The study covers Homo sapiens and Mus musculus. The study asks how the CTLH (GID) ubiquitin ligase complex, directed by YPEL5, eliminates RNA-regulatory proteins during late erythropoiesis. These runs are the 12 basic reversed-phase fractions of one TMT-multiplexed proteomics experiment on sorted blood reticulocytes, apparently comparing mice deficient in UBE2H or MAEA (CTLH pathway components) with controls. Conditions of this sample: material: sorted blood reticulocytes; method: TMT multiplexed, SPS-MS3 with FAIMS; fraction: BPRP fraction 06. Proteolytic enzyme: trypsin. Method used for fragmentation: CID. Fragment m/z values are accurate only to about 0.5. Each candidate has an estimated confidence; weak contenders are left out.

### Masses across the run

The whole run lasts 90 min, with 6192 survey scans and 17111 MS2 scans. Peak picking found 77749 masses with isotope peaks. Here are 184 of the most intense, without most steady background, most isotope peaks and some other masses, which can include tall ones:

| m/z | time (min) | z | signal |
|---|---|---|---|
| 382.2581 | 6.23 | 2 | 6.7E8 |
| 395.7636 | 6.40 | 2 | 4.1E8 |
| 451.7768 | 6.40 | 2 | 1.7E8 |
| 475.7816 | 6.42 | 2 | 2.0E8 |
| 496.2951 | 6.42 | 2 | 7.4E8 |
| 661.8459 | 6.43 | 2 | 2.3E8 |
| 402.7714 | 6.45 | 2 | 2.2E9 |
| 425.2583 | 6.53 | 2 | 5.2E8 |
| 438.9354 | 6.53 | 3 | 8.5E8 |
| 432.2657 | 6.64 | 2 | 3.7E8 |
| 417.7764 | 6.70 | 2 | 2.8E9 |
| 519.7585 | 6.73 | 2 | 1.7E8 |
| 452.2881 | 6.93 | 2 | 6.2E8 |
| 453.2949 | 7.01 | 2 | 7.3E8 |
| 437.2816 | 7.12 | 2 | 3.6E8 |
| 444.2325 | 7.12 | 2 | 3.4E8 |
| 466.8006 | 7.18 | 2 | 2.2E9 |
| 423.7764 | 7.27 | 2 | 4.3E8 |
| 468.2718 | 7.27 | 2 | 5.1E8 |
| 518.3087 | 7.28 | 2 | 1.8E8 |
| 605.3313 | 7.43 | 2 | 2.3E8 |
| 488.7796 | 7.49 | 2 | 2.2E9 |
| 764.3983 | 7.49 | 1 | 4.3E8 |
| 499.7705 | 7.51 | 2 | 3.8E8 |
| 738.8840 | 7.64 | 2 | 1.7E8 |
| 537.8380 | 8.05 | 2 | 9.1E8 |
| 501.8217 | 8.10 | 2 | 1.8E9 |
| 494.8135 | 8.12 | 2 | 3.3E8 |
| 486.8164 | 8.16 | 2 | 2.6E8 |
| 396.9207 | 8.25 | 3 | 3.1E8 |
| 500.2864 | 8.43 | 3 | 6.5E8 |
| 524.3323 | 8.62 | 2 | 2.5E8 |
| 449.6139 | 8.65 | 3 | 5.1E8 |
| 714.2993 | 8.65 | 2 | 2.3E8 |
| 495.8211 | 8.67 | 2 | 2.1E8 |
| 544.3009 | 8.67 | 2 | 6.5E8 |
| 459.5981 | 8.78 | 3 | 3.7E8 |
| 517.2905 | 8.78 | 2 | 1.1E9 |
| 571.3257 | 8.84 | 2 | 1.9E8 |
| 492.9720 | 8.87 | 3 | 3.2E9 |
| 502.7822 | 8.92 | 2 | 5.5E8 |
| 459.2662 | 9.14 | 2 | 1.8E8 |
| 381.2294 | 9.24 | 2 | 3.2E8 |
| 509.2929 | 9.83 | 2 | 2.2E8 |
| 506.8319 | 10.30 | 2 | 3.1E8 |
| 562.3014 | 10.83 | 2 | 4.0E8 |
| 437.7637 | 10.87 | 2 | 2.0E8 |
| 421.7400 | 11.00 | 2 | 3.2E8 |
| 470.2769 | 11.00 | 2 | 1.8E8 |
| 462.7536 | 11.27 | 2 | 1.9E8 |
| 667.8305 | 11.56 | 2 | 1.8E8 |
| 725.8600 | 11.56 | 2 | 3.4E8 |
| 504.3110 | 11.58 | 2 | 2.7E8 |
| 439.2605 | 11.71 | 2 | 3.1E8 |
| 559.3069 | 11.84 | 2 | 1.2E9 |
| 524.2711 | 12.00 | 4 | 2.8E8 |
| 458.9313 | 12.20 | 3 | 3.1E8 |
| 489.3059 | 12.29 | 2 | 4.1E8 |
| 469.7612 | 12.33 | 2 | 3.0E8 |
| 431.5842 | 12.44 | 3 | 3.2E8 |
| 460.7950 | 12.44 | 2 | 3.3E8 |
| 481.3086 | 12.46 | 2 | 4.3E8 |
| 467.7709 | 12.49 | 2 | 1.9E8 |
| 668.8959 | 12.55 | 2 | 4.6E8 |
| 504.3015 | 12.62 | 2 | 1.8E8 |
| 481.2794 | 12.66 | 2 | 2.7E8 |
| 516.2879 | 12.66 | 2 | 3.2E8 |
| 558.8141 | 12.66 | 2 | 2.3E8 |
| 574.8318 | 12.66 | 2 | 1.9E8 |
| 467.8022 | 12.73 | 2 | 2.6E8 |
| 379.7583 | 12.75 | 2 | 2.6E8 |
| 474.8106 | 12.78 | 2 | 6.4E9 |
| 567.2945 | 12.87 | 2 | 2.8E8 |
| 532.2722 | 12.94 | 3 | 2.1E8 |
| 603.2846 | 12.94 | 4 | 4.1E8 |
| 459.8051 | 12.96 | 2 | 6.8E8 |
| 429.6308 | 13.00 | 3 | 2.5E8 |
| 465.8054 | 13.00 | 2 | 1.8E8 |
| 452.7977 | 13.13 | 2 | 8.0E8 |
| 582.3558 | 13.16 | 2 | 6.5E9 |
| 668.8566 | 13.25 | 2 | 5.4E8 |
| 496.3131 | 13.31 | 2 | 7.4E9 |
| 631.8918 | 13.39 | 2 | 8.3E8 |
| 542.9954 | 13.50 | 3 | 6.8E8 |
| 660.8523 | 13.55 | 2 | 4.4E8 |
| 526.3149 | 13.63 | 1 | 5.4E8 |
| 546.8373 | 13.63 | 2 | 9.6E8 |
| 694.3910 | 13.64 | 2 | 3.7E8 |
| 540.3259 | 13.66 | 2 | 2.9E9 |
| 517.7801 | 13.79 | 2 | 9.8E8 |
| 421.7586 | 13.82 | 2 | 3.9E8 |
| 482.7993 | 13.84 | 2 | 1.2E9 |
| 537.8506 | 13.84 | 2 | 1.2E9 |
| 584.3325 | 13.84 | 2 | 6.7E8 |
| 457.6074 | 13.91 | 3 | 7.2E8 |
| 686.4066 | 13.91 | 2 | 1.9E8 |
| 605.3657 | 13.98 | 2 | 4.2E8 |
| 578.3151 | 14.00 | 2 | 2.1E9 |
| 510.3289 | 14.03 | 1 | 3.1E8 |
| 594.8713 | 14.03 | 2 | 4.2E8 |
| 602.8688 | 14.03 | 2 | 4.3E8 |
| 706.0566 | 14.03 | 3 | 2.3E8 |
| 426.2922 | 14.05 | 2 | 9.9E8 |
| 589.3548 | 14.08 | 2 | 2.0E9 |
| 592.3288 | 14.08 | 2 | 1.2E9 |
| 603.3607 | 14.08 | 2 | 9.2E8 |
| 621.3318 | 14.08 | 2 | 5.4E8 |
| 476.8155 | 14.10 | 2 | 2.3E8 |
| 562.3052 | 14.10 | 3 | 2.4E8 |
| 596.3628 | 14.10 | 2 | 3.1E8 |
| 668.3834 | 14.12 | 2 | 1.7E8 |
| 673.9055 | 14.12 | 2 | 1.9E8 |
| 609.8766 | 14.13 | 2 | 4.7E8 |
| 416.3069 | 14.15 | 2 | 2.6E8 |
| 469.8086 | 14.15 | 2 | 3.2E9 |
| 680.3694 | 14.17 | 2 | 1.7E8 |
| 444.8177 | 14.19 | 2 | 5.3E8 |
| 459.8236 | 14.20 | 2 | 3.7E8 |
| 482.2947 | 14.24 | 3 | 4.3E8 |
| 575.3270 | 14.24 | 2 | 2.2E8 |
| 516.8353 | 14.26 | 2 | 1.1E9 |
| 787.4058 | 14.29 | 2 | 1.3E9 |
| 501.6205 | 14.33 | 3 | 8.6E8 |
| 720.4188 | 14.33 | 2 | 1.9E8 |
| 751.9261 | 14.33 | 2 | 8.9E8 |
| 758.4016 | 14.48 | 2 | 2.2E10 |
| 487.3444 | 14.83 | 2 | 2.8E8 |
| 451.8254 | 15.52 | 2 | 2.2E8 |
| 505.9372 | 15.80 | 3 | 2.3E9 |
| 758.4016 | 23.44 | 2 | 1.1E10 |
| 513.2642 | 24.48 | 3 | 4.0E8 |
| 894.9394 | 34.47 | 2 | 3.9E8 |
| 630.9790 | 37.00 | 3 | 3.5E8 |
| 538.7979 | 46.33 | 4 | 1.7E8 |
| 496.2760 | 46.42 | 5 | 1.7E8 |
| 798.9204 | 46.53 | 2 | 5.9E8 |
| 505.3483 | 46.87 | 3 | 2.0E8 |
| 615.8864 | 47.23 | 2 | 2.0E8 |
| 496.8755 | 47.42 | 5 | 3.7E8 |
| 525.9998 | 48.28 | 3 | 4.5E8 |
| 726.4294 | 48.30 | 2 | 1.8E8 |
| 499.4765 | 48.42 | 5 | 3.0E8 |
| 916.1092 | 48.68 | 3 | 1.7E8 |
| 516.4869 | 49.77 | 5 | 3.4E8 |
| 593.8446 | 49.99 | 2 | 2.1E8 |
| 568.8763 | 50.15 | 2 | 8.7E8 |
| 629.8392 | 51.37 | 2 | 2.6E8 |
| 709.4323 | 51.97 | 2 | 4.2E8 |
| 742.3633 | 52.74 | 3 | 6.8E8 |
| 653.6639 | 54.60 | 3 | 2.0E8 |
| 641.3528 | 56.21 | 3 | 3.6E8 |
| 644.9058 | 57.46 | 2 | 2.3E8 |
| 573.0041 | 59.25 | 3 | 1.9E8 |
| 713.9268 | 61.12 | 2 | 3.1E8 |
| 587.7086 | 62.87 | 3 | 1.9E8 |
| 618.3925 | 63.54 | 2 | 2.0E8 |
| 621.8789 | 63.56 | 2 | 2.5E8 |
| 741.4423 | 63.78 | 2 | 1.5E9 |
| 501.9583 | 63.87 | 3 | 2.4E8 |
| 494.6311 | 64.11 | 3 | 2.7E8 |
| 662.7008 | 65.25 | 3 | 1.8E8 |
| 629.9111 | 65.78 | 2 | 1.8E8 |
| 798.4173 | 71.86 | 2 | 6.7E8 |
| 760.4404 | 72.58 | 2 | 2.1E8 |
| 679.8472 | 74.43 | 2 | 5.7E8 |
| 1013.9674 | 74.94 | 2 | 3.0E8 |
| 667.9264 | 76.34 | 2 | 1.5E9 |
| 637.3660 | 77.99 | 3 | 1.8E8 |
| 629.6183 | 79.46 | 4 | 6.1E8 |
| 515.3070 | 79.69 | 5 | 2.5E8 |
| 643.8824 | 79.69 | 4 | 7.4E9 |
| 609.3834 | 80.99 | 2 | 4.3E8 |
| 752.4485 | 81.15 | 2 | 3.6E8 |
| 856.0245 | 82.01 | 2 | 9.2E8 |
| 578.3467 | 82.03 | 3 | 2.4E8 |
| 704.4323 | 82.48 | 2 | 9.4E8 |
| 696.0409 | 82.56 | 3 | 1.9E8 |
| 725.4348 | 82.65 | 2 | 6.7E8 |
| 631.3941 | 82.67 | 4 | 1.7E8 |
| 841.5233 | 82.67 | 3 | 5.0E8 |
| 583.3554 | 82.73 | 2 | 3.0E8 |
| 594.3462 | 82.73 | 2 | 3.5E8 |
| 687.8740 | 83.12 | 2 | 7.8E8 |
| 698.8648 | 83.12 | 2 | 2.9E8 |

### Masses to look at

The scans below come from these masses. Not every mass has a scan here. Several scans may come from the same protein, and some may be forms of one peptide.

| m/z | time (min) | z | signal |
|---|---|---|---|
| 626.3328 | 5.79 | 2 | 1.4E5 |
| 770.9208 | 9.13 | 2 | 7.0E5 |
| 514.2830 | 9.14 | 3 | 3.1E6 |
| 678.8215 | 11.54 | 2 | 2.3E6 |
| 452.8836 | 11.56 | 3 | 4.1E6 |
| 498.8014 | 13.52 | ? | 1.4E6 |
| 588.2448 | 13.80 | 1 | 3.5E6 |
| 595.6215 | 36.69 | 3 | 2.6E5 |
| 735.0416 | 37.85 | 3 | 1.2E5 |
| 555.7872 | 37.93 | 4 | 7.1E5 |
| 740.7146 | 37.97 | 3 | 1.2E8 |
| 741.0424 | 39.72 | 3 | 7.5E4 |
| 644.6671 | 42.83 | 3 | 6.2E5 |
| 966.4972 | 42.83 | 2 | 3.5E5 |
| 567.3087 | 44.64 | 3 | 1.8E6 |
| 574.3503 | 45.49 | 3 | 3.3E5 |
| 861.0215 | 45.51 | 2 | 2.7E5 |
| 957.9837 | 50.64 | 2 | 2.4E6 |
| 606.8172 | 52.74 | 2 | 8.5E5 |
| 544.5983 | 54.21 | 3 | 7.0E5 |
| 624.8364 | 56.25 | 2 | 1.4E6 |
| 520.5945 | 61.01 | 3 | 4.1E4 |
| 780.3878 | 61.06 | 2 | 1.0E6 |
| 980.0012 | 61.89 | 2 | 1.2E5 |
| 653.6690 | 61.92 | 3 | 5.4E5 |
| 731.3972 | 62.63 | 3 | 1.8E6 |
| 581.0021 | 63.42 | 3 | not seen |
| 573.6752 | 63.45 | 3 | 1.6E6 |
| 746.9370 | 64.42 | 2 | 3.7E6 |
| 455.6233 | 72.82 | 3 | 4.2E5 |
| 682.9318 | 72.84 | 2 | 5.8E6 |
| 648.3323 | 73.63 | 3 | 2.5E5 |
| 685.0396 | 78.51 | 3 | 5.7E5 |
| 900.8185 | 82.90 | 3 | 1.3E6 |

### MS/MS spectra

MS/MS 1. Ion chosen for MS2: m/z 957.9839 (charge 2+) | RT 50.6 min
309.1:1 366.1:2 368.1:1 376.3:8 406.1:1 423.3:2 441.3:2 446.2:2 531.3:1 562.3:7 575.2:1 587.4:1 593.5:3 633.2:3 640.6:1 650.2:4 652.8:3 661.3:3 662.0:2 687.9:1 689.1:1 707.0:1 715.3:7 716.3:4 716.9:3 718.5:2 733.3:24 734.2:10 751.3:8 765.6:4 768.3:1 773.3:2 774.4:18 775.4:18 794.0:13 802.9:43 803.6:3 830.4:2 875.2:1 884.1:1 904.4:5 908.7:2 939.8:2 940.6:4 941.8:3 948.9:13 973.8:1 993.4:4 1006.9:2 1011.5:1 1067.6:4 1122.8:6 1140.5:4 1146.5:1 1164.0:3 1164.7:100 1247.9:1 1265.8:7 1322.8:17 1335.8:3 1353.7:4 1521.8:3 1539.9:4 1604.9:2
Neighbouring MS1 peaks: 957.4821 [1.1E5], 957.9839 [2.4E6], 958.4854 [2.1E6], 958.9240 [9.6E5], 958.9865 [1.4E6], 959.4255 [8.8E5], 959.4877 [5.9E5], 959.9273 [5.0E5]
Best candidate: FYGPQGTPYEGGVWK(tmt) (99%)
Peak assignments:
y8: 1164.7
y13(2+): 802.9
b7-H2O: 733.3
y5: 775.4
y12(2+): 774.4
y10: 1322.8
y13-H2O(2+): 794.0
parent-H2O(2+): 948.9
b7-H2O iso1: 734.2
y1: 376.3
b7: 751.3
y2: 562.3
y9: 1265.8
y6: 904.4
y12-H2O(2+): 765.6
b10: 1140.5
b13: 1353.7
b6: 650.2
y7: 1067.6
b9-H2O: 993.4
b14: 1539.9
b14-H2O: 1521.8
y11-H2O(2+): 716.9
b6-NH3: 633.2
b13-H2O: 1335.8
b5: 593.5
y3: 661.3
y4: 718.5
b9: 1011.5

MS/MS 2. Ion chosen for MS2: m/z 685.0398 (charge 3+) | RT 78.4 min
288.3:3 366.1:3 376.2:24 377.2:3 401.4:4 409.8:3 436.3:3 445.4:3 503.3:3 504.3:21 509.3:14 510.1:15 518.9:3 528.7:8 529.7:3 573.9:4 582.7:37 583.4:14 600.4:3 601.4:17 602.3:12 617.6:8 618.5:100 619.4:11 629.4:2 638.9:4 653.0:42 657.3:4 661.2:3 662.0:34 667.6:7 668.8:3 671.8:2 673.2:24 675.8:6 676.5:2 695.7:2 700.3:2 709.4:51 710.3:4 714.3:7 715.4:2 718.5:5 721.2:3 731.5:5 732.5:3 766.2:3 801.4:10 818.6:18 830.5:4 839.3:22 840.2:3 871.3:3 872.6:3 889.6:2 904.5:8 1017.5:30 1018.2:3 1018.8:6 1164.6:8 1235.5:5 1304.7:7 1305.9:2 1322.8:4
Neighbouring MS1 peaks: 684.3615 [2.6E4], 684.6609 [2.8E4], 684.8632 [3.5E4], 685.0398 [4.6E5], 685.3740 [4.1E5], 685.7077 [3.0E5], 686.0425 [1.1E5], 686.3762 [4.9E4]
Best candidate: (tmt)-MIEDGEIFASINQK(tmt) (99%)
Peak assignments:
y3: 618.5
b11-H2O(2+): 709.4
b10-H2O(2+): 653.0
b8(2+): 582.7
b10(2+): 662.0
b7: 1017.5
y1: 376.2
b13(2+): 839.3
y2: 504.3
y5: 818.6
y3-NH3: 601.4
y7-H2O(2+): 510.1
b7(2+): 509.3
y3 iso1: 619.4
b8: 1164.6
b6: 904.5
y4: 731.5
b13-H2O(2+): 830.5
b8-H2O(2+): 573.9
b10: 1322.8
y1 iso1: 377.2
y6(2+): 445.4
y7(2+): 518.9
y4 iso1: 732.5
y6-NH3: 872.6
y3-H2O: 600.4
y5(2+): 409.8
b4-H2O: 700.3
y6: 889.6

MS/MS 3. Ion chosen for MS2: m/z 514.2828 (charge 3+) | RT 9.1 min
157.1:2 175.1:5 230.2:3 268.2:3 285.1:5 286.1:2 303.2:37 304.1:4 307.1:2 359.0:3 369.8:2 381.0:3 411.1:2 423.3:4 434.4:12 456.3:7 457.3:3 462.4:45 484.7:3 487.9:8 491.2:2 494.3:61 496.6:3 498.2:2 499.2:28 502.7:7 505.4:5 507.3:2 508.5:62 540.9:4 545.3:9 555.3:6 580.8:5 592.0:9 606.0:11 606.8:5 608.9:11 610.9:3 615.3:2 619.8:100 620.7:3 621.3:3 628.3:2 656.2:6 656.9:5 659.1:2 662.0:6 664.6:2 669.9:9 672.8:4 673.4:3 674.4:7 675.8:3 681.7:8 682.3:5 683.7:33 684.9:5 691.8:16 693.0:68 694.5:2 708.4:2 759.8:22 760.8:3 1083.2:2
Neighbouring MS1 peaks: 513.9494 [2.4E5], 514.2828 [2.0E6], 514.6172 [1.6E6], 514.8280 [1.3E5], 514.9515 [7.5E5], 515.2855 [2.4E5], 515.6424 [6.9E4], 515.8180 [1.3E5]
Best candidate: (tmt)-EK(tmt)EELEQR with a sodium ion in place of a proton (+21.982 Da) (unlocalised) (90%)
Peak assignments:
b6(2+): 619.8
parent-H2O(3+): 508.5
y2: 303.2
b7(2+): 683.7
b4(2+): 499.2
y4: 545.3
y7(2+): 592.0
b5(2+): 555.3
y1: 175.1
y2-H2O: 285.1
b3(2+): 423.3
y1-H2O: 157.1

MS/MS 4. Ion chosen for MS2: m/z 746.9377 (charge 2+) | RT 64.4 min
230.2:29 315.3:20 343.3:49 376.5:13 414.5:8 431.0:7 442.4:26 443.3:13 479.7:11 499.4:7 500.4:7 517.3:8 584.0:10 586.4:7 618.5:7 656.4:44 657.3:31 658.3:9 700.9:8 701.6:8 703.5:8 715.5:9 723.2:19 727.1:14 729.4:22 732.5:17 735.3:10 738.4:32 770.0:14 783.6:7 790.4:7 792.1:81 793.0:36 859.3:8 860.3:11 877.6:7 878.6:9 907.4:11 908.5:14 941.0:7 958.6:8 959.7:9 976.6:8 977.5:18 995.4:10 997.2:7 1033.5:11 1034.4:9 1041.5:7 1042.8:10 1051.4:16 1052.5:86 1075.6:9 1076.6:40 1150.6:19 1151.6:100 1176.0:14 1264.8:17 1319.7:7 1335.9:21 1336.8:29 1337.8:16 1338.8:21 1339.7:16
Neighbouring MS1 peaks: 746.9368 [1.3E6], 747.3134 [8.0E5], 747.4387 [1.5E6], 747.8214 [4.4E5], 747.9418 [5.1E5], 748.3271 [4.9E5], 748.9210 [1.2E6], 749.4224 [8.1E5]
Best candidate: (tmt)-LVGSGFSVVVGSR (99%)
Peak assignments:
b1: 343.3
parent-H2O(2+): 738.4
b2: 442.4
a1: 315.3
y12: 1150.6
y10-NH3: 977.5
y11: 1051.4
y11-H2O: 1033.5
y9: 907.4
b9: 1075.6
y11-H2O iso1: 1034.4
b8-H2O: 958.6
y7: 703.5
a2: 414.5
y5: 517.3
b7: 877.6
b4: 586.4
b3: 499.4
b6: 790.4

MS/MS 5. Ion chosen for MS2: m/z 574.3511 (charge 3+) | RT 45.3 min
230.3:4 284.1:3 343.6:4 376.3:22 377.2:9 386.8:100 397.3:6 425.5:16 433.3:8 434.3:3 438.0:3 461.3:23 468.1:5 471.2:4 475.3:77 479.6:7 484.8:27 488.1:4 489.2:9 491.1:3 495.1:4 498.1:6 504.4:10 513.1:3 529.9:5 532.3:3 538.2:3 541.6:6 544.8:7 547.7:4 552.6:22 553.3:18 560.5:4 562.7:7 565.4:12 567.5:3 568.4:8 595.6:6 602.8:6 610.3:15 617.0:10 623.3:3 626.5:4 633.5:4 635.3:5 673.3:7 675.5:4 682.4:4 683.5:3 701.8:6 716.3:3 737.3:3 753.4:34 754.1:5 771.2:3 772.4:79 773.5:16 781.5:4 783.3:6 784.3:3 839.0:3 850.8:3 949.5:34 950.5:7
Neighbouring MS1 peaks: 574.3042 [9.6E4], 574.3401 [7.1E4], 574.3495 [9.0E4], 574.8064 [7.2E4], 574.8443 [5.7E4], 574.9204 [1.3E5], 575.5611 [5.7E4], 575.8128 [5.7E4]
Best candidate: (tmt)-IQGPQPVPGEIK(tmt) (99%)
Peak assignments:
y5(2+): 386.8
y5: 772.4
b7(2+): 475.3
b7: 949.5
b5: 753.4
y7(2+): 484.8
y1: 376.3
b9(2+): 552.6
y5 iso1: 773.5
b6(2+): 425.5
b10(2+) or y10-H2O(2+): 617.0
y2: 489.2
parent-H2O(3+): 568.4
b11(2+): 673.3
b2: 471.2
y4: 675.5

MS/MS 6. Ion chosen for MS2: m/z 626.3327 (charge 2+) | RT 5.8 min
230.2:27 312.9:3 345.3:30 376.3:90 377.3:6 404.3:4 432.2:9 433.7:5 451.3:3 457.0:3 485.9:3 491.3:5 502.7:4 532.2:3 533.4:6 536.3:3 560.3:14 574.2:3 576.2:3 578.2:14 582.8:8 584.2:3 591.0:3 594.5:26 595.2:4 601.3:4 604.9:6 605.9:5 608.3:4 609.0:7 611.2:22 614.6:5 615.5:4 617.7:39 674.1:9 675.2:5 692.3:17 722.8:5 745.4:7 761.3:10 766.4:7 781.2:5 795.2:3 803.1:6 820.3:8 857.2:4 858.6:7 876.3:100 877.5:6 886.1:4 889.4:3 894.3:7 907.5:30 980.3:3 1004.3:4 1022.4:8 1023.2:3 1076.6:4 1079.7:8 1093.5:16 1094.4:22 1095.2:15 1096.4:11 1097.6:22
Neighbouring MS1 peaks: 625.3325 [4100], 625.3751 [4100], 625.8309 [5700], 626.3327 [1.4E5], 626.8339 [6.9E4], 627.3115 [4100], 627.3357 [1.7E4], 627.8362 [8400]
Best candidate: (tmt)-DSQNSDK(tmt) (99%)
Peak assignments:
b6: 876.3
y1: 376.3
parent-H2O(2+): 617.7
y6: 907.5
b1: 345.3
y4: 692.3
b3: 560.3
y3: 578.2
b5: 761.3
b2: 432.2
b4: 674.1
y5: 820.3
y1 iso1: 377.3
b6 iso1: 877.5
y2: 491.3
b4 iso1: 675.2
a2: 404.3
a3: 532.2
y6-H2O: 889.4

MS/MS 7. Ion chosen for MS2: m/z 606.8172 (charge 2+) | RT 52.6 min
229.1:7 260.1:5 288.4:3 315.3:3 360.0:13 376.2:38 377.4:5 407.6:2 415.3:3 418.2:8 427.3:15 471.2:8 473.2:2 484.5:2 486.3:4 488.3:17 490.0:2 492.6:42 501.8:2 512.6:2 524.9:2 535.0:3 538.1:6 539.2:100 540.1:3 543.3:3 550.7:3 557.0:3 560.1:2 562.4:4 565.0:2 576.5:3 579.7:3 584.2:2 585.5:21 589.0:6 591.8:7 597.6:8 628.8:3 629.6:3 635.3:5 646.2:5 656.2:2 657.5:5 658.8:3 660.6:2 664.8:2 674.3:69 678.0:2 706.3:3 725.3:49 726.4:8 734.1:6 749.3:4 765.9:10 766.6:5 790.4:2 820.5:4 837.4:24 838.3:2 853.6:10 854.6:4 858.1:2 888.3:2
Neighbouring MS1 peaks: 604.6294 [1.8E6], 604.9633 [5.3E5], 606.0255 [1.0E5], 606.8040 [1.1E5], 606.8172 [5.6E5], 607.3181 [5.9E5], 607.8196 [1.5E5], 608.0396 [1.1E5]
Best candidate: DLMQWYK(tmt) (98%)
Peak assignments:
y2: 539.2
b5: 674.3
y3: 725.3
y5(2+): 492.6
y1: 376.2
b6: 837.4
b4: 488.3
y4(2+): 427.3
b3: 360.0
y4: 853.6
b4-NH3: 471.2
y3 iso1: 726.4
b2: 229.1
y1 iso1: 377.4
y4 iso1: 854.6
y2 iso1: 540.1
b5-H2O: 656.2
b6 iso1: 838.3

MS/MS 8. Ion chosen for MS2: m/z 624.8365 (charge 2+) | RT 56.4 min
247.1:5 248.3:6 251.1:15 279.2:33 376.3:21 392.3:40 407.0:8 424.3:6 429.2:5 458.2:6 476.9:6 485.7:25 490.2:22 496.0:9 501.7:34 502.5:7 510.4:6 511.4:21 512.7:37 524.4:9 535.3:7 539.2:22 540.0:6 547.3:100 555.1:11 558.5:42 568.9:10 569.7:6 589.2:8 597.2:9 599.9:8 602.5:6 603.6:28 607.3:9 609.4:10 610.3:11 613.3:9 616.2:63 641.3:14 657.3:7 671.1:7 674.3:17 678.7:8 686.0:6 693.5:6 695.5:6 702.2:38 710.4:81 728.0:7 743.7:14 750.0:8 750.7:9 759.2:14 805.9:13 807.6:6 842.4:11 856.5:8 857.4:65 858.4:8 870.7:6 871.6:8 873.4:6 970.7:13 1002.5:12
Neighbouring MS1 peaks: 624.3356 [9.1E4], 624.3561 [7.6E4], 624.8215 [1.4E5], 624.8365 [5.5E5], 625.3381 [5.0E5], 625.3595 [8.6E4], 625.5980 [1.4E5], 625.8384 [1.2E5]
Best candidate: MFIFYGNK(tmt) (99%)
Peak assignments:
y3: 547.3
y4: 710.4
y5: 857.4
parent-H2O(2+): 616.2
b3: 392.3
b5: 702.2
b2: 279.2
y6(2+): 485.7
b4: 539.2
y2: 490.2
y1: 376.3
a2: 251.1
b6: 759.2
y6: 970.7
y5 iso1: 858.4
b7-NH3: 856.5
y4-NH3: 693.5
b7: 873.4
y5(2+): 429.2

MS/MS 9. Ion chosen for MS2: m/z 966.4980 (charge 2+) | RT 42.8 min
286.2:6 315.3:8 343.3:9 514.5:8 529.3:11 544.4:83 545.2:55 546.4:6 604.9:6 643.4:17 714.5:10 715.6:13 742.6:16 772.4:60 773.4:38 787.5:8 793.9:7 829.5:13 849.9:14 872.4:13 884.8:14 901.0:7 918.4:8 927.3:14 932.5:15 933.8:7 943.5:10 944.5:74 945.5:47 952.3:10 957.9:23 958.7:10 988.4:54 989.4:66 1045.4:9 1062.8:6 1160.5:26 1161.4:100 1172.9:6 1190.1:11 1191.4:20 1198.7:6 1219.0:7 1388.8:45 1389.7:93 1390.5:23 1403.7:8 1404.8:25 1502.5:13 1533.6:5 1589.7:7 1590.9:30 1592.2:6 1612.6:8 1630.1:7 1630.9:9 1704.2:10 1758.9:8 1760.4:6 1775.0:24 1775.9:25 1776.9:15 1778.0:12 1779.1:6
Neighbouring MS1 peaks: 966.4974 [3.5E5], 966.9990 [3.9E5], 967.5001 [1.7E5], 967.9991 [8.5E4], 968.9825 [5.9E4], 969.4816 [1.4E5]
Best candidate: (tmt)-IGENVSDTDLDLQQR (99%)
Peak assignments:
y4: 544.4
b7: 944.5
y6: 772.4
y8: 988.4
b7 iso1: 945.5
b11: 1388.8
y6 iso1: 773.4
b9: 1160.5
b4: 643.4
b5: 742.6
b6: 829.5
b3: 529.3
a5: 714.5
b8: 1045.4
b1: 343.3
a1: 315.3
y12: 1403.7
b13: 1630.1
y14: 1589.7
y2-NH3: 286.2

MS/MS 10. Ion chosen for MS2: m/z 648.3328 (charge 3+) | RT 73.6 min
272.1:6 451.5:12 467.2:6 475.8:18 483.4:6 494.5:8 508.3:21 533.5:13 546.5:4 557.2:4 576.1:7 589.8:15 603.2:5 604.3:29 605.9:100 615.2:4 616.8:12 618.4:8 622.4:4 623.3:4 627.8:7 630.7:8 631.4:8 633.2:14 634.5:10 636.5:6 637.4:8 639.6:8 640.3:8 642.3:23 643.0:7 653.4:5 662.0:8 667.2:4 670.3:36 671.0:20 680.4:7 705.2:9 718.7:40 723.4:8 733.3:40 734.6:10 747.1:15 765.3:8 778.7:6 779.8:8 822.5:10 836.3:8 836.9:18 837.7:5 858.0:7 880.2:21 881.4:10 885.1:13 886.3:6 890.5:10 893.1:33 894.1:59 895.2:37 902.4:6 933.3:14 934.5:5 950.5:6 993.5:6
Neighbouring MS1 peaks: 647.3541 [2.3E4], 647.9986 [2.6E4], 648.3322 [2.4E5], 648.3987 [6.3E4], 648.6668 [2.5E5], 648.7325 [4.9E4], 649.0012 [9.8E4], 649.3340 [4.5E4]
Best candidate: no reliable match

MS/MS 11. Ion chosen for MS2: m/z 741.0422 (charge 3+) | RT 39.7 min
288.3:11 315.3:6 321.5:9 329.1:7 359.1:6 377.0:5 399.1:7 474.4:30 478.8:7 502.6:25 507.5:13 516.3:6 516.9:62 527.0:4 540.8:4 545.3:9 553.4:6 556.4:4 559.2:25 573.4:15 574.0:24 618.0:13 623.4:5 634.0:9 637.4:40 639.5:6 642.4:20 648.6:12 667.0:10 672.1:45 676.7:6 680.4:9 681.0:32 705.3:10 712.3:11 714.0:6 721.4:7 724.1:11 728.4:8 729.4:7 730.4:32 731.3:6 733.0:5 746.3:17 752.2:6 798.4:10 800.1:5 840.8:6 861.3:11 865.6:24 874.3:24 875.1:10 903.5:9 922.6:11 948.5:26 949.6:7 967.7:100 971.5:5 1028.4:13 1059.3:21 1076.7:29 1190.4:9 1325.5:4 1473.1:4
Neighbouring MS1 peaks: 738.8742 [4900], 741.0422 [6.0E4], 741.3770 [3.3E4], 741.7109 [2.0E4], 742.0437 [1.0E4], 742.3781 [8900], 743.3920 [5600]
Best candidate: (tmt)-EDAPVGPHLQSMPSEQ(deam)IR (85%)
Peak assignments:
b16(2+): 967.7
b8(2+): 516.9
b11-H2O(2+): 672.1
b10(2+): 637.4
b11(2+): 681.0
y6: 730.4
b2: 474.4
y9: 1076.7
y8: 948.5
y16(2+): 874.3
y16-H2O(2+): 865.6
b4: 642.4
b12(2+): 746.3
b9(2+): 573.4
y2: 288.3
b6: 798.4
b3: 545.3
y8 iso1: 949.6
y6 iso1: 731.3

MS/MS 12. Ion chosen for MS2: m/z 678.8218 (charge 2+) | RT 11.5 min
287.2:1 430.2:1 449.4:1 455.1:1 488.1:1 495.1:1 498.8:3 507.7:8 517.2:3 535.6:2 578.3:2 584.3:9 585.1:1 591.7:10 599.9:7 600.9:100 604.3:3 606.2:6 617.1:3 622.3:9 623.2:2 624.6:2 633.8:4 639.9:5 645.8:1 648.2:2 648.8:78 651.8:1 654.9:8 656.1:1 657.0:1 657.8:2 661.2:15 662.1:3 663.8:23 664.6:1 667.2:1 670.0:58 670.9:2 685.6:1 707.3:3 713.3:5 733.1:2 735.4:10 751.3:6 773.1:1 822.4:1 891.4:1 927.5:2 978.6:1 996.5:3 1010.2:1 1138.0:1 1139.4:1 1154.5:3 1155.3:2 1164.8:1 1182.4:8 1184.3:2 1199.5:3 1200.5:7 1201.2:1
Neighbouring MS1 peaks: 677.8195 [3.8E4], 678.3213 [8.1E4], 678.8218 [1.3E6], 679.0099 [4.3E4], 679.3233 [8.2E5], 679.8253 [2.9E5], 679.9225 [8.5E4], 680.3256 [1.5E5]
Best candidate: (tmt)-GPAEESSSWR with a sodium ion in place of a proton (+21.982 Da) (unlocalised) (90%)
Peak assignments:
parent-H2O(2+): 670.0
b5: 735.4
y5: 622.3
b9: 1182.4
y6: 751.3
b4: 606.2
a9: 1154.5
y5-H2O: 604.3
a5: 707.3
b8: 996.5
y4-H2O: 517.2
y5 iso1: 623.2

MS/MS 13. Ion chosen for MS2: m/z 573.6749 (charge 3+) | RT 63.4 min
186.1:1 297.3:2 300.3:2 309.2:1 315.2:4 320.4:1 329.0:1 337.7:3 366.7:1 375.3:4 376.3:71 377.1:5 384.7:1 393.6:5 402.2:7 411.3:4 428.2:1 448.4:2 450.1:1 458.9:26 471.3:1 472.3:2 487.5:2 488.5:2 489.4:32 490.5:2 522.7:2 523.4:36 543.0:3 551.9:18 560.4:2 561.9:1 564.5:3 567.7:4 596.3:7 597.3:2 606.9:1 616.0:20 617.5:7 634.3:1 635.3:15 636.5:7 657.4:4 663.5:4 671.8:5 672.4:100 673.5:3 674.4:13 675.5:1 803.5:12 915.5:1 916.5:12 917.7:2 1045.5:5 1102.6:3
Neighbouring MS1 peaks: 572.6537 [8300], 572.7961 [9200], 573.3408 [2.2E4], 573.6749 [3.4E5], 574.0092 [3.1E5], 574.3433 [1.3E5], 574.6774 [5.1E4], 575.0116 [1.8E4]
Best candidate: (tmt)-ELYPALEGQLK(tmt) (99%)
Peak assignments:
b10(2+): 672.4
y1: 376.3
b7(2+): 523.4
y2: 489.4
y6(2+) or b6(2+): 458.9
b9(2+): 616.0
b8(2+): 551.9
b3: 635.3
y4: 674.4
y5 or b5: 803.5
b6 or y6: 916.5
y3: 617.5
b3 iso1: 636.5
y1 iso1: 377.1
b7: 1045.5
y4-NH3: 657.4
parent-H2O(3+): 567.7
b10-H2O(2+): 663.5
b8: 1102.6
y4(2+): 337.7
b2: 472.3
y2 iso1: 490.5
y4 iso1: 675.5

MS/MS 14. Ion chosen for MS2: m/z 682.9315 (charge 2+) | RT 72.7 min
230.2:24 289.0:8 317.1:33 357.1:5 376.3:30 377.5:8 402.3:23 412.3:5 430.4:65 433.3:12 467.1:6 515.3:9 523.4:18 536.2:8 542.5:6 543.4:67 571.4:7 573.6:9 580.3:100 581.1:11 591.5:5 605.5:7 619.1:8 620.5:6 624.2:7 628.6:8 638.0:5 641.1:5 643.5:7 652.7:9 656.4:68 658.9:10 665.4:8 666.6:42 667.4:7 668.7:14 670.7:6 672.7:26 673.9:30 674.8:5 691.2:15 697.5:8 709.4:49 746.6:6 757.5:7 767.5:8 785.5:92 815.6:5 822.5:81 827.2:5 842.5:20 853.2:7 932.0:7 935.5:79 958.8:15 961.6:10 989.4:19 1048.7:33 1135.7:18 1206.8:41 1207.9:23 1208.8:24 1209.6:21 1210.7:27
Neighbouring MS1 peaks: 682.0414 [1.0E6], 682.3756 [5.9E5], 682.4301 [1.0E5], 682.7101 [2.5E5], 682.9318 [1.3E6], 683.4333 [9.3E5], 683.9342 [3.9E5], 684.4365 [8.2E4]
Best candidate: (tmt)-SIILEGFK(tmt) (99%)
Peak assignments:
y3: 580.3
b5: 785.5
y5: 822.5
y6: 935.5
b4: 656.4
b3: 543.4
b2: 430.4
y4: 709.4
y7: 1048.7
b1: 317.1
y1: 376.3
parent-H2O(2+): 673.9
a2: 402.3
b6: 842.5
y2: 523.4
a7: 961.6
a3: 515.3
y1 iso1: 377.5
b5-H2O: 767.5
a5: 757.5
b2-H2O: 412.3

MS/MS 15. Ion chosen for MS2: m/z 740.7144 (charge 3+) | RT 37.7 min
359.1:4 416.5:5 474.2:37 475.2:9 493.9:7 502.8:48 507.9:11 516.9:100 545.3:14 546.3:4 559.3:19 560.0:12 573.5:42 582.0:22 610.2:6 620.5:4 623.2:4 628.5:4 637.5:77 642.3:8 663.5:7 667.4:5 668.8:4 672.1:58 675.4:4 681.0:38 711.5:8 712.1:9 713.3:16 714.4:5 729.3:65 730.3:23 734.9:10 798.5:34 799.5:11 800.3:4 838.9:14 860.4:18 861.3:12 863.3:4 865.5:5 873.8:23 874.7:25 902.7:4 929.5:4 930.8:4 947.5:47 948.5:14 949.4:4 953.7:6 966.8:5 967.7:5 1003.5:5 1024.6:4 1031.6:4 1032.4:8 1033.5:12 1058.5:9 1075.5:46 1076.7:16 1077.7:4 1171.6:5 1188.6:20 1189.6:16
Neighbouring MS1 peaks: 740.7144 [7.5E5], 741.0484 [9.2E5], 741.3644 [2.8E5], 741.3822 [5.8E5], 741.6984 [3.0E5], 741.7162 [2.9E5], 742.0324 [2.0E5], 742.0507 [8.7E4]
Relative to scan 11, this peptide measures about 0.98 Da lighter. Shared peaks include scan 11's b2, b4, b6, b8(2+), b9(2+), b10(2+) and b11(2+).
Best candidate: (tmt)-EDAPVGPHLQSMPSEQIR (99%)
Peak assignments:
b8(2+): 516.9
b10(2+): 637.5
y6: 729.3
y8: 947.5
y9: 1075.5
b9(2+): 573.5
b11(2+): 681.0
b2: 474.2
b6: 798.5
y16(2+): 873.8
y6 iso1: 730.3
y10: 1188.6
y15(3+): 559.3
y7: 860.4
y10 iso1: 1189.6
y9 iso1: 1076.7
y8 iso1: 948.5
y15(2+) or b14(2+): 838.9
y4 or b3: 545.3
y7 iso1: 861.3
b6 iso1: 799.5
parent-H2O(3+): 734.9
b2 iso1: 475.2
y9-NH3: 1058.5
y12(2+): 712.1
b8: 1032.4
b4: 642.3
y11(2+): 663.5
y10-NH3: 1171.6
b1: 359.1
y8-H2O: 929.5

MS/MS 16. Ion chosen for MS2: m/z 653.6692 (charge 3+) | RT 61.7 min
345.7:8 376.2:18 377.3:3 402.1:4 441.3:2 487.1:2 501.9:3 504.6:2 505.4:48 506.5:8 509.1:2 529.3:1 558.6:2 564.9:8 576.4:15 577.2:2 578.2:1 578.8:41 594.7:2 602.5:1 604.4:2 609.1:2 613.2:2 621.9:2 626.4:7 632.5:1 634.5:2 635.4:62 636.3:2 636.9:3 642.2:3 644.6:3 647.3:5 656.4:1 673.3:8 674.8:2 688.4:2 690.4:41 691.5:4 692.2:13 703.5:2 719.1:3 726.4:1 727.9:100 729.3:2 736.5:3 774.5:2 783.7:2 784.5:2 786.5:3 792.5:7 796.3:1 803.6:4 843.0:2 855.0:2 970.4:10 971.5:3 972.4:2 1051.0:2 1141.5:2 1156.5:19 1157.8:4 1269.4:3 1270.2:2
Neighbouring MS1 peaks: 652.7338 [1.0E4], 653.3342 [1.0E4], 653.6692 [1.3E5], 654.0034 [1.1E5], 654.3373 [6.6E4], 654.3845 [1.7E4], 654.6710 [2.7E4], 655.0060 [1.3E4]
Best candidate: (tmt)-M(ox)LSDYDWINAEK(tmt) (99%)
Peak assignments:
b10(2+): 727.9
b8(2+): 635.4
y2: 505.4
b7(2+): 578.8
y4: 690.4
b7: 1156.5
y1: 376.2
y3: 576.4
y9(2+) or b9(2+): 692.2
b6: 970.4
y4(2+): 345.7
y2 iso1: 506.5
y4-NH3: 673.3
y5: 803.6
y4 iso1: 691.5
b1: 377.3
y5-NH3: 786.5
b6 iso1: 971.5
b10-H2O(2+): 719.1
y8(2+): 634.5

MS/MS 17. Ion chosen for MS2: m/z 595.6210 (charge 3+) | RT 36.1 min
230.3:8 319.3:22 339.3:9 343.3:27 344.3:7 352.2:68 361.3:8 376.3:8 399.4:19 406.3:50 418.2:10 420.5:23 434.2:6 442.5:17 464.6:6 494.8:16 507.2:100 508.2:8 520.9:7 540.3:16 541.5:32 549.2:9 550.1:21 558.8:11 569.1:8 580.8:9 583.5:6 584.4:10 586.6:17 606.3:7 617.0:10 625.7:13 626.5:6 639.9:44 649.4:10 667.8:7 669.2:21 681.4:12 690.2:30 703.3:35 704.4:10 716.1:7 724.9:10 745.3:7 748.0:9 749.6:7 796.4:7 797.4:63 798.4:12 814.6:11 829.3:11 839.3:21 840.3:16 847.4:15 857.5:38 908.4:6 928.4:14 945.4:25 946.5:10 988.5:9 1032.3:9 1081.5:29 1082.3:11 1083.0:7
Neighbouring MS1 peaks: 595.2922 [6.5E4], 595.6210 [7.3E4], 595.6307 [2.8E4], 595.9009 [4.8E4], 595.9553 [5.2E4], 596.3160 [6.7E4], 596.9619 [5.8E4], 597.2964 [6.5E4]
Best candidate: (tmt)-FYEQMN(-nh3)GPVTSGSR (75%)
Peak assignments:
y5: 507.2
y7(2+): 352.2
b4: 797.4
y4: 406.3
b9(2+): 639.9
y9: 857.5
y7: 703.3
b7(2+): 541.5
b10(2+): 690.2
y7-H2O(2+): 343.3
y3: 319.3
b3: 669.2
b2: 540.3
y10(2+): 494.8
b5: 928.4
b4 iso1: 798.4
b10-H2O(2+): 681.4
y11(2+): 558.8
y7 iso1: 704.4
b11-H2O(2+): 724.9
y10: 988.5
y5 iso1: 508.2
y6: 606.3

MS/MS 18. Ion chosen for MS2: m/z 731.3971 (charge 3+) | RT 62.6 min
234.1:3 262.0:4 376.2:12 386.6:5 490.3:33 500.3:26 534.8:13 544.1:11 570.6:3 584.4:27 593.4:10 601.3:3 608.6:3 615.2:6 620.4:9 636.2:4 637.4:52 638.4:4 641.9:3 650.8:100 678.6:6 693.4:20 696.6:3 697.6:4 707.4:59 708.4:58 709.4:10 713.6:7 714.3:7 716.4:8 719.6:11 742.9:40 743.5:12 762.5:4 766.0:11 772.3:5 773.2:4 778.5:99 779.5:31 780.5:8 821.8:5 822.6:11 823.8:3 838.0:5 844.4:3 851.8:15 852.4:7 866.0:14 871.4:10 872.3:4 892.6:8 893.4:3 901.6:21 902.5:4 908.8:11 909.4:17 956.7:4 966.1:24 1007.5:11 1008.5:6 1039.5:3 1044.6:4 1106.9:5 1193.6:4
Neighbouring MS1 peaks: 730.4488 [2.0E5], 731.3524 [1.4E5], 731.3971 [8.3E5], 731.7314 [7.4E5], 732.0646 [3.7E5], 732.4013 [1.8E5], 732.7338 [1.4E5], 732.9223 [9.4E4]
Best candidate: (tmt)-FEEHVQSVDIAAFNK(tmt) (99%)
Peak assignments:
b9(2+): 650.8
b12(2+): 778.5
b10(2+): 707.4
y4: 708.4
y3: 637.4
b11(2+): 742.9
y2: 490.3
b8-H2O(2+): 584.4
b6(2+): 500.3
b14(2+): 909.4
b13(2+): 851.8
b7-H2O(2+): 534.8
y1: 376.2
b7(2+): 544.1
y7: 1007.5
b8(2+): 593.4
y4 iso1: 709.4
b5: 871.4
y3-NH3: 620.4
y6: 892.6
y7 iso1: 1008.5
b4: 772.3
b5 iso1: 872.3
y3 iso1: 638.4
y9: 1193.6
y5-NH3: 762.5
b9-H2O(2+): 641.9

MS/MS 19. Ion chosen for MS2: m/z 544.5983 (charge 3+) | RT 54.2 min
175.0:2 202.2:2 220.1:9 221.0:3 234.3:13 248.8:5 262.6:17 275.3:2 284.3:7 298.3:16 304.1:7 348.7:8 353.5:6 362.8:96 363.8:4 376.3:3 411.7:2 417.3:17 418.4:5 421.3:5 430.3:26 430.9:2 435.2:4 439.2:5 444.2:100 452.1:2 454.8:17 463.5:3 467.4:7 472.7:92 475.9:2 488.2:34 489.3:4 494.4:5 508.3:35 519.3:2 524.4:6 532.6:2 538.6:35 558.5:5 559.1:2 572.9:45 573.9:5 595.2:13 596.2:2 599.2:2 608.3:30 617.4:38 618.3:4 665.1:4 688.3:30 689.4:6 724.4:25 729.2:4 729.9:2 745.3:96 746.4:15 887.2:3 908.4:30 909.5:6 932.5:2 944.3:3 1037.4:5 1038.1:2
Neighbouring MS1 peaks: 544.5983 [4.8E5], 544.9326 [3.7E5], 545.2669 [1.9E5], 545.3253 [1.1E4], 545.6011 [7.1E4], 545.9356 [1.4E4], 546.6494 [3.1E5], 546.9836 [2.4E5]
Best candidate: none found

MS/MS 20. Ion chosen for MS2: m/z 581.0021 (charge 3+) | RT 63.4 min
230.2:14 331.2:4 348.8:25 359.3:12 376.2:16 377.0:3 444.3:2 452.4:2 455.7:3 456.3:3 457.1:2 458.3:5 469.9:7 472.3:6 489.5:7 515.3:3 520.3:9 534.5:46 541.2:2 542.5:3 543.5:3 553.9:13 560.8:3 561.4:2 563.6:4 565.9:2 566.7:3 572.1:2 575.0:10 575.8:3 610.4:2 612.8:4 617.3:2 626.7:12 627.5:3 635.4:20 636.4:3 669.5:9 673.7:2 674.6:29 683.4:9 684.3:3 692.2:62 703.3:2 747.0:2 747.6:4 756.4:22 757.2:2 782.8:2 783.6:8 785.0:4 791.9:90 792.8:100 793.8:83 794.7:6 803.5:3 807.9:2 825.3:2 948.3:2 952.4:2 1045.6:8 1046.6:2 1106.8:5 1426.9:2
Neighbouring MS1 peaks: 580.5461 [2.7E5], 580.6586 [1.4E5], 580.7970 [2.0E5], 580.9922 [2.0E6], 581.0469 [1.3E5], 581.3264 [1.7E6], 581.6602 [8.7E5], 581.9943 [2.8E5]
Compared with scan 13, the neutral mass is about 21.98 Da heavier. Recurring here: scan 13's b2, y1, y2 and y4. Moved by the same mass, divided by the ion's charge: scan 13's b7(2+) to 534.5, b10(2+) to 683.4.
Best candidate: (tmt)-ELYPALEGQLK(tmt) + a sodium ion in place of a proton (+21.982 Da) (site open) (90%)
Peak assignments:
y10(2+): 692.2
b7(2+): 534.5
y4: 674.6
b3 or y9(2+): 635.4
y1: 376.2
y8(2+) or b8-H2O(2+): 553.9
y9-H2O(2+) or b9(2+): 626.7
b1: 359.3
parent-H2O(3+): 575.0
b10(2+): 683.4
y2: 489.5
y6(2+): 469.9
b2: 472.3
y8: 1106.8
a1: 331.2
b5: 803.5

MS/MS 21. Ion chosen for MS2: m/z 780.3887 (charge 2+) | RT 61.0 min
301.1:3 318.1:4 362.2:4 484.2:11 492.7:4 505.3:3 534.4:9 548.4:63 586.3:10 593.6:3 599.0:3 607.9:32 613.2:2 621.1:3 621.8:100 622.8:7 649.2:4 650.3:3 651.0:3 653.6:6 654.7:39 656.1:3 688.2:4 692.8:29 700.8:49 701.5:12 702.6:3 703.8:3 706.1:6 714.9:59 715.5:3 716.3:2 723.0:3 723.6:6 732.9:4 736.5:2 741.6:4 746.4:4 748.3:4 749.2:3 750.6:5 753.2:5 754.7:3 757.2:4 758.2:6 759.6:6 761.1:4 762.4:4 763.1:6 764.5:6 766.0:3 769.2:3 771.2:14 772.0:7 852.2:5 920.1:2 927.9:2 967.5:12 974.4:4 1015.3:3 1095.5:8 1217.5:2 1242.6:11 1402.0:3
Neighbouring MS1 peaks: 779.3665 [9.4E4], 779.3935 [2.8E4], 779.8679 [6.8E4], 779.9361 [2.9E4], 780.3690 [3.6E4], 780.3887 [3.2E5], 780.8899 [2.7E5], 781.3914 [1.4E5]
Best candidate: (tmt)-EQVHEDQFWL (99%)
Peak assignments:
b8(2+): 621.8
b7(2+): 548.4
b9(2+): 714.9
parent-H2O(2+): 771.2
b6: 967.5
b6(2+): 484.2
b8: 1242.6
b3: 586.3
b7: 1095.5
y2: 318.1
y7: 974.4

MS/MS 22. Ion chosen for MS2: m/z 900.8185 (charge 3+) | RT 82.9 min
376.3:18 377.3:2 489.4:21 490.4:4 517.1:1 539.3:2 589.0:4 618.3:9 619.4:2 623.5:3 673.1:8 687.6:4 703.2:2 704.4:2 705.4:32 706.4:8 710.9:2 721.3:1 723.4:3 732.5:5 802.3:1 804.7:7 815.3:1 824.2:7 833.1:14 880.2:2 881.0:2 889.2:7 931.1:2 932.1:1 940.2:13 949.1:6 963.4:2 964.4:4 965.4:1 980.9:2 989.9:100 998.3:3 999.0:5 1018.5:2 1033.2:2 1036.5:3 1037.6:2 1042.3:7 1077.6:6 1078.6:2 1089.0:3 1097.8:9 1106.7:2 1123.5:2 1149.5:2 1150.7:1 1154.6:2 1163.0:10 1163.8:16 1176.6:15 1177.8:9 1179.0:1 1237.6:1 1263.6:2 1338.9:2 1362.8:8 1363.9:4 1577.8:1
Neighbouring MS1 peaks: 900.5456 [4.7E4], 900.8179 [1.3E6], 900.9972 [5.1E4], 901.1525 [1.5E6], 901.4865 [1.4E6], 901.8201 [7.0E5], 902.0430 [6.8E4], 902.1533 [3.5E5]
Best candidate: (tmt)-MLGGNDFLVSVTNSMTVSELK(tmt) (99%)
Peak assignments:
b17-H2O(2+): 989.9
y4: 705.4
y2: 489.4
y1: 376.3
b9: 1176.6
b14(2+): 833.1
b16-H2O(2+): 940.2
b20(2+): 1163.0
b19-H2O(2+): 1097.8
y3: 618.3
b9 iso1: 1177.8
y4 iso1: 706.4
b11: 1362.8
b11-H2O(2+): 673.1
b18(2+): 1042.3
b14-H2O(2+): 824.2
b16(2+): 949.1
b8: 1077.6
b12(2+): 732.5
b11 iso1: 1363.9
y2 iso1: 490.4
b7: 964.4
b10-H2O(2+): 623.5
y7: 1036.5
b12-H2O(2+): 723.4
b18-H2O(2+): 1033.2
b8 iso1: 1078.6
y1 iso1: 377.3
y10: 1338.9
y8: 1123.5
y7 iso1: 1037.6
b7 iso1: 965.4
b13: 1577.8

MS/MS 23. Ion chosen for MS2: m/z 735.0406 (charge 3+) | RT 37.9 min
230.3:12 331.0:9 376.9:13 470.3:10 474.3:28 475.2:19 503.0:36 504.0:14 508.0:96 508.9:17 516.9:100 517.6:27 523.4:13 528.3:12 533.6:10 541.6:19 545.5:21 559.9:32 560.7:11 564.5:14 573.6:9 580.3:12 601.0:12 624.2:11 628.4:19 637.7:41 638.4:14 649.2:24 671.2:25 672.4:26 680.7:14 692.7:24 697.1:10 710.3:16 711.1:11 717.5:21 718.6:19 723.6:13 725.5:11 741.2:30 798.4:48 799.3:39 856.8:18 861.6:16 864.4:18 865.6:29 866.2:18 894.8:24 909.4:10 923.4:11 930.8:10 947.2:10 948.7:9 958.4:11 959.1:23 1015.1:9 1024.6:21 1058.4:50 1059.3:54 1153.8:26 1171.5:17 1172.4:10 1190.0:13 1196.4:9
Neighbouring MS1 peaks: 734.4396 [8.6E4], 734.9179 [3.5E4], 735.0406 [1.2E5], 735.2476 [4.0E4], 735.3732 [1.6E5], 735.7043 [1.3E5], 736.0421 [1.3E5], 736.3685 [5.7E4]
Best candidate: (tmt)-EDAPVGPHLQ(-nh3)SMPSEQIR (45%); else (tmt)-EDAPVGPHLQSMPSEQ(-nh3)IR (25%)
Localization is not certain.
Peak assignments for the first candidate:
b8(2+): 516.9
y9: 1058.4
b6: 798.4
b5: 741.2
y16(2+): 865.6
b2: 474.3
b11(2+): 672.4
b15(2+): 894.8
y4 or b3: 545.5
y10: 1171.5
b9-H2O(2+): 564.5
b16(2+): 958.4
y17(2+): 923.4
b4-H2O: 624.2
y10 iso1: 1172.4
b9(2+): 573.6
b17(2+): 1015.1

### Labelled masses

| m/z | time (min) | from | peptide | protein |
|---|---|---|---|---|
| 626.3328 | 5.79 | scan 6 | (tmt)-DSQNSDK(tmt) | Vps11 |
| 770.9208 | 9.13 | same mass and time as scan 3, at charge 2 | (tmt)-EK(tmt)EELEQR with a sodium ion in place of a proton (+21.982 Da); the site is not settled | Eif3a |
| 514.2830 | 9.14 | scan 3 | (tmt)-EK(tmt)EELEQR + a sodium ion in place of a proton (+21.982 Da) (site open) | Eif3a |
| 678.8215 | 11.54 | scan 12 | (tmt)-GPAEESSSWR with a sodium ion in place of a proton (+21.982 Da); the site is not settled | Eif3a |
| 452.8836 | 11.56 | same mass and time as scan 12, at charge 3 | (tmt)-GPAEESSSWR with a sodium ion in place of a proton (+21.982 Da); the site is not settled | Eif3a |
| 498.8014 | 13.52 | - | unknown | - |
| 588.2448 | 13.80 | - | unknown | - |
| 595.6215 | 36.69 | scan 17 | (tmt)-FYEQMN(-nh3)GPVTSGSR (uncertain) | Eef1d, if the peptide is right |
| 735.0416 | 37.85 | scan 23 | (tmt)-EDAPVGPHLQ(-nh3)SMPSEQIR (only a guess) | Eif3a, if the peptide is right |
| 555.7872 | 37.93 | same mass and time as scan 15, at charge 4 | (tmt)-EDAPVGPHLQSMPSEQIR | Eif3a |
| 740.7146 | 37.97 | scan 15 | (tmt)-EDAPVGPHLQSMPSEQIR | Eif3a |
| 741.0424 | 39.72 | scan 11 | (tmt)-EDAPVGPHLQSMPSEQ(deam)IR | Eif3a |
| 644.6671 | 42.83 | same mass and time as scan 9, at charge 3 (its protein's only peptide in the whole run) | (tmt)-IGENVSDTDLDLQQR | Tubgcp6 (rests on one peptide) |
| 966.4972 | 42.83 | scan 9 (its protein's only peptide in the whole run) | (tmt)-IGENVSDTDLDLQQR | Tubgcp6 (rests on one peptide) |
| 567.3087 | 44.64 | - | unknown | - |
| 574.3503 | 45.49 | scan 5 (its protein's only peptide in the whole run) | (tmt)-IQGPQPVPGEIK(tmt) | Slc25a21 (rests on one peptide) |
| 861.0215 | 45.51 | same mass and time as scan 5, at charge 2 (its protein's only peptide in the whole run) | (tmt)-IQGPQPVPGEIK(tmt) | Slc25a21 (rests on one peptide) |
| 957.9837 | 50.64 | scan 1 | FYGPQGTPYEGGVWK(tmt) | Ube2h |
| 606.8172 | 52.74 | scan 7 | DLMQWYK(tmt) | Ppp5c |
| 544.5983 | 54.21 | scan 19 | unknown | - |
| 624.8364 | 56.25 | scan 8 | MFIFYGNK(tmt) | Ap2a2 |
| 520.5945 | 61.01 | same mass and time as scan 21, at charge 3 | (tmt)-EQVHEDQFWL | Isg15 |
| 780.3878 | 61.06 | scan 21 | (tmt)-EQVHEDQFWL | Isg15 |
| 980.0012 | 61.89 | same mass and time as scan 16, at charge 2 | (tmt)-M(ox)LSDYDWINAEK(tmt) | Smc2 |
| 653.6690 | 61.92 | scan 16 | (tmt)-M(ox)LSDYDWINAEK(tmt) | Smc2 |
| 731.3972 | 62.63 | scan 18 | (tmt)-FEEHVQSVDIAAFNK(tmt) | a variant or close relative of Eef1d |
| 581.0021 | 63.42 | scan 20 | (tmt)-ELYPALEGQLK(tmt) plus a sodium ion in place of a proton (+21.982 Da), site not determined | Uggt1 |
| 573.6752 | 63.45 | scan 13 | (tmt)-ELYPALEGQLK(tmt) | Uggt1 |
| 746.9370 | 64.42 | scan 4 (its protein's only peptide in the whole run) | (tmt)-LVGSGFSVVVGSR | Steap3 (rests on one peptide) |
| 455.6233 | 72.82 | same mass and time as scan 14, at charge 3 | (tmt)-SIILEGFK(tmt) | Smc2 |
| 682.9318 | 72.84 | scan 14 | (tmt)-SIILEGFK(tmt) | Smc2 |
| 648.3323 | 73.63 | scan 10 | unknown | - |
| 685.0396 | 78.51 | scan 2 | (tmt)-MIEDGEIFASINQK(tmt) | Cops3 |
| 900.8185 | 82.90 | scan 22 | (tmt)-MLGGNDFLVSVTNSMTVSELK(tmt) | Isg15 |

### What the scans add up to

- Scans 3, 11, 12 and 15: 3 peptides of Eukaryotic translation initiation factor 3 subunit A (Eif3a, P23116). These scans cover residues 503-520, 590-597 and 1212-1221 of its 1344 residues. Scan 23 may belong here too.
- Scans 14 and 16: 2 peptides of Structural maintenance of chromosomes protein 2 (Smc2, Q8CG48). These scans cover residues 5-12 and 934-945 of its 1191 residues.
- Scans 21 and 22: 2 peptides of Ubiquitin-like protein ISG15 (Isg15, Q64339). These scans cover residues 9-29 and 113-122 of its 161 residues.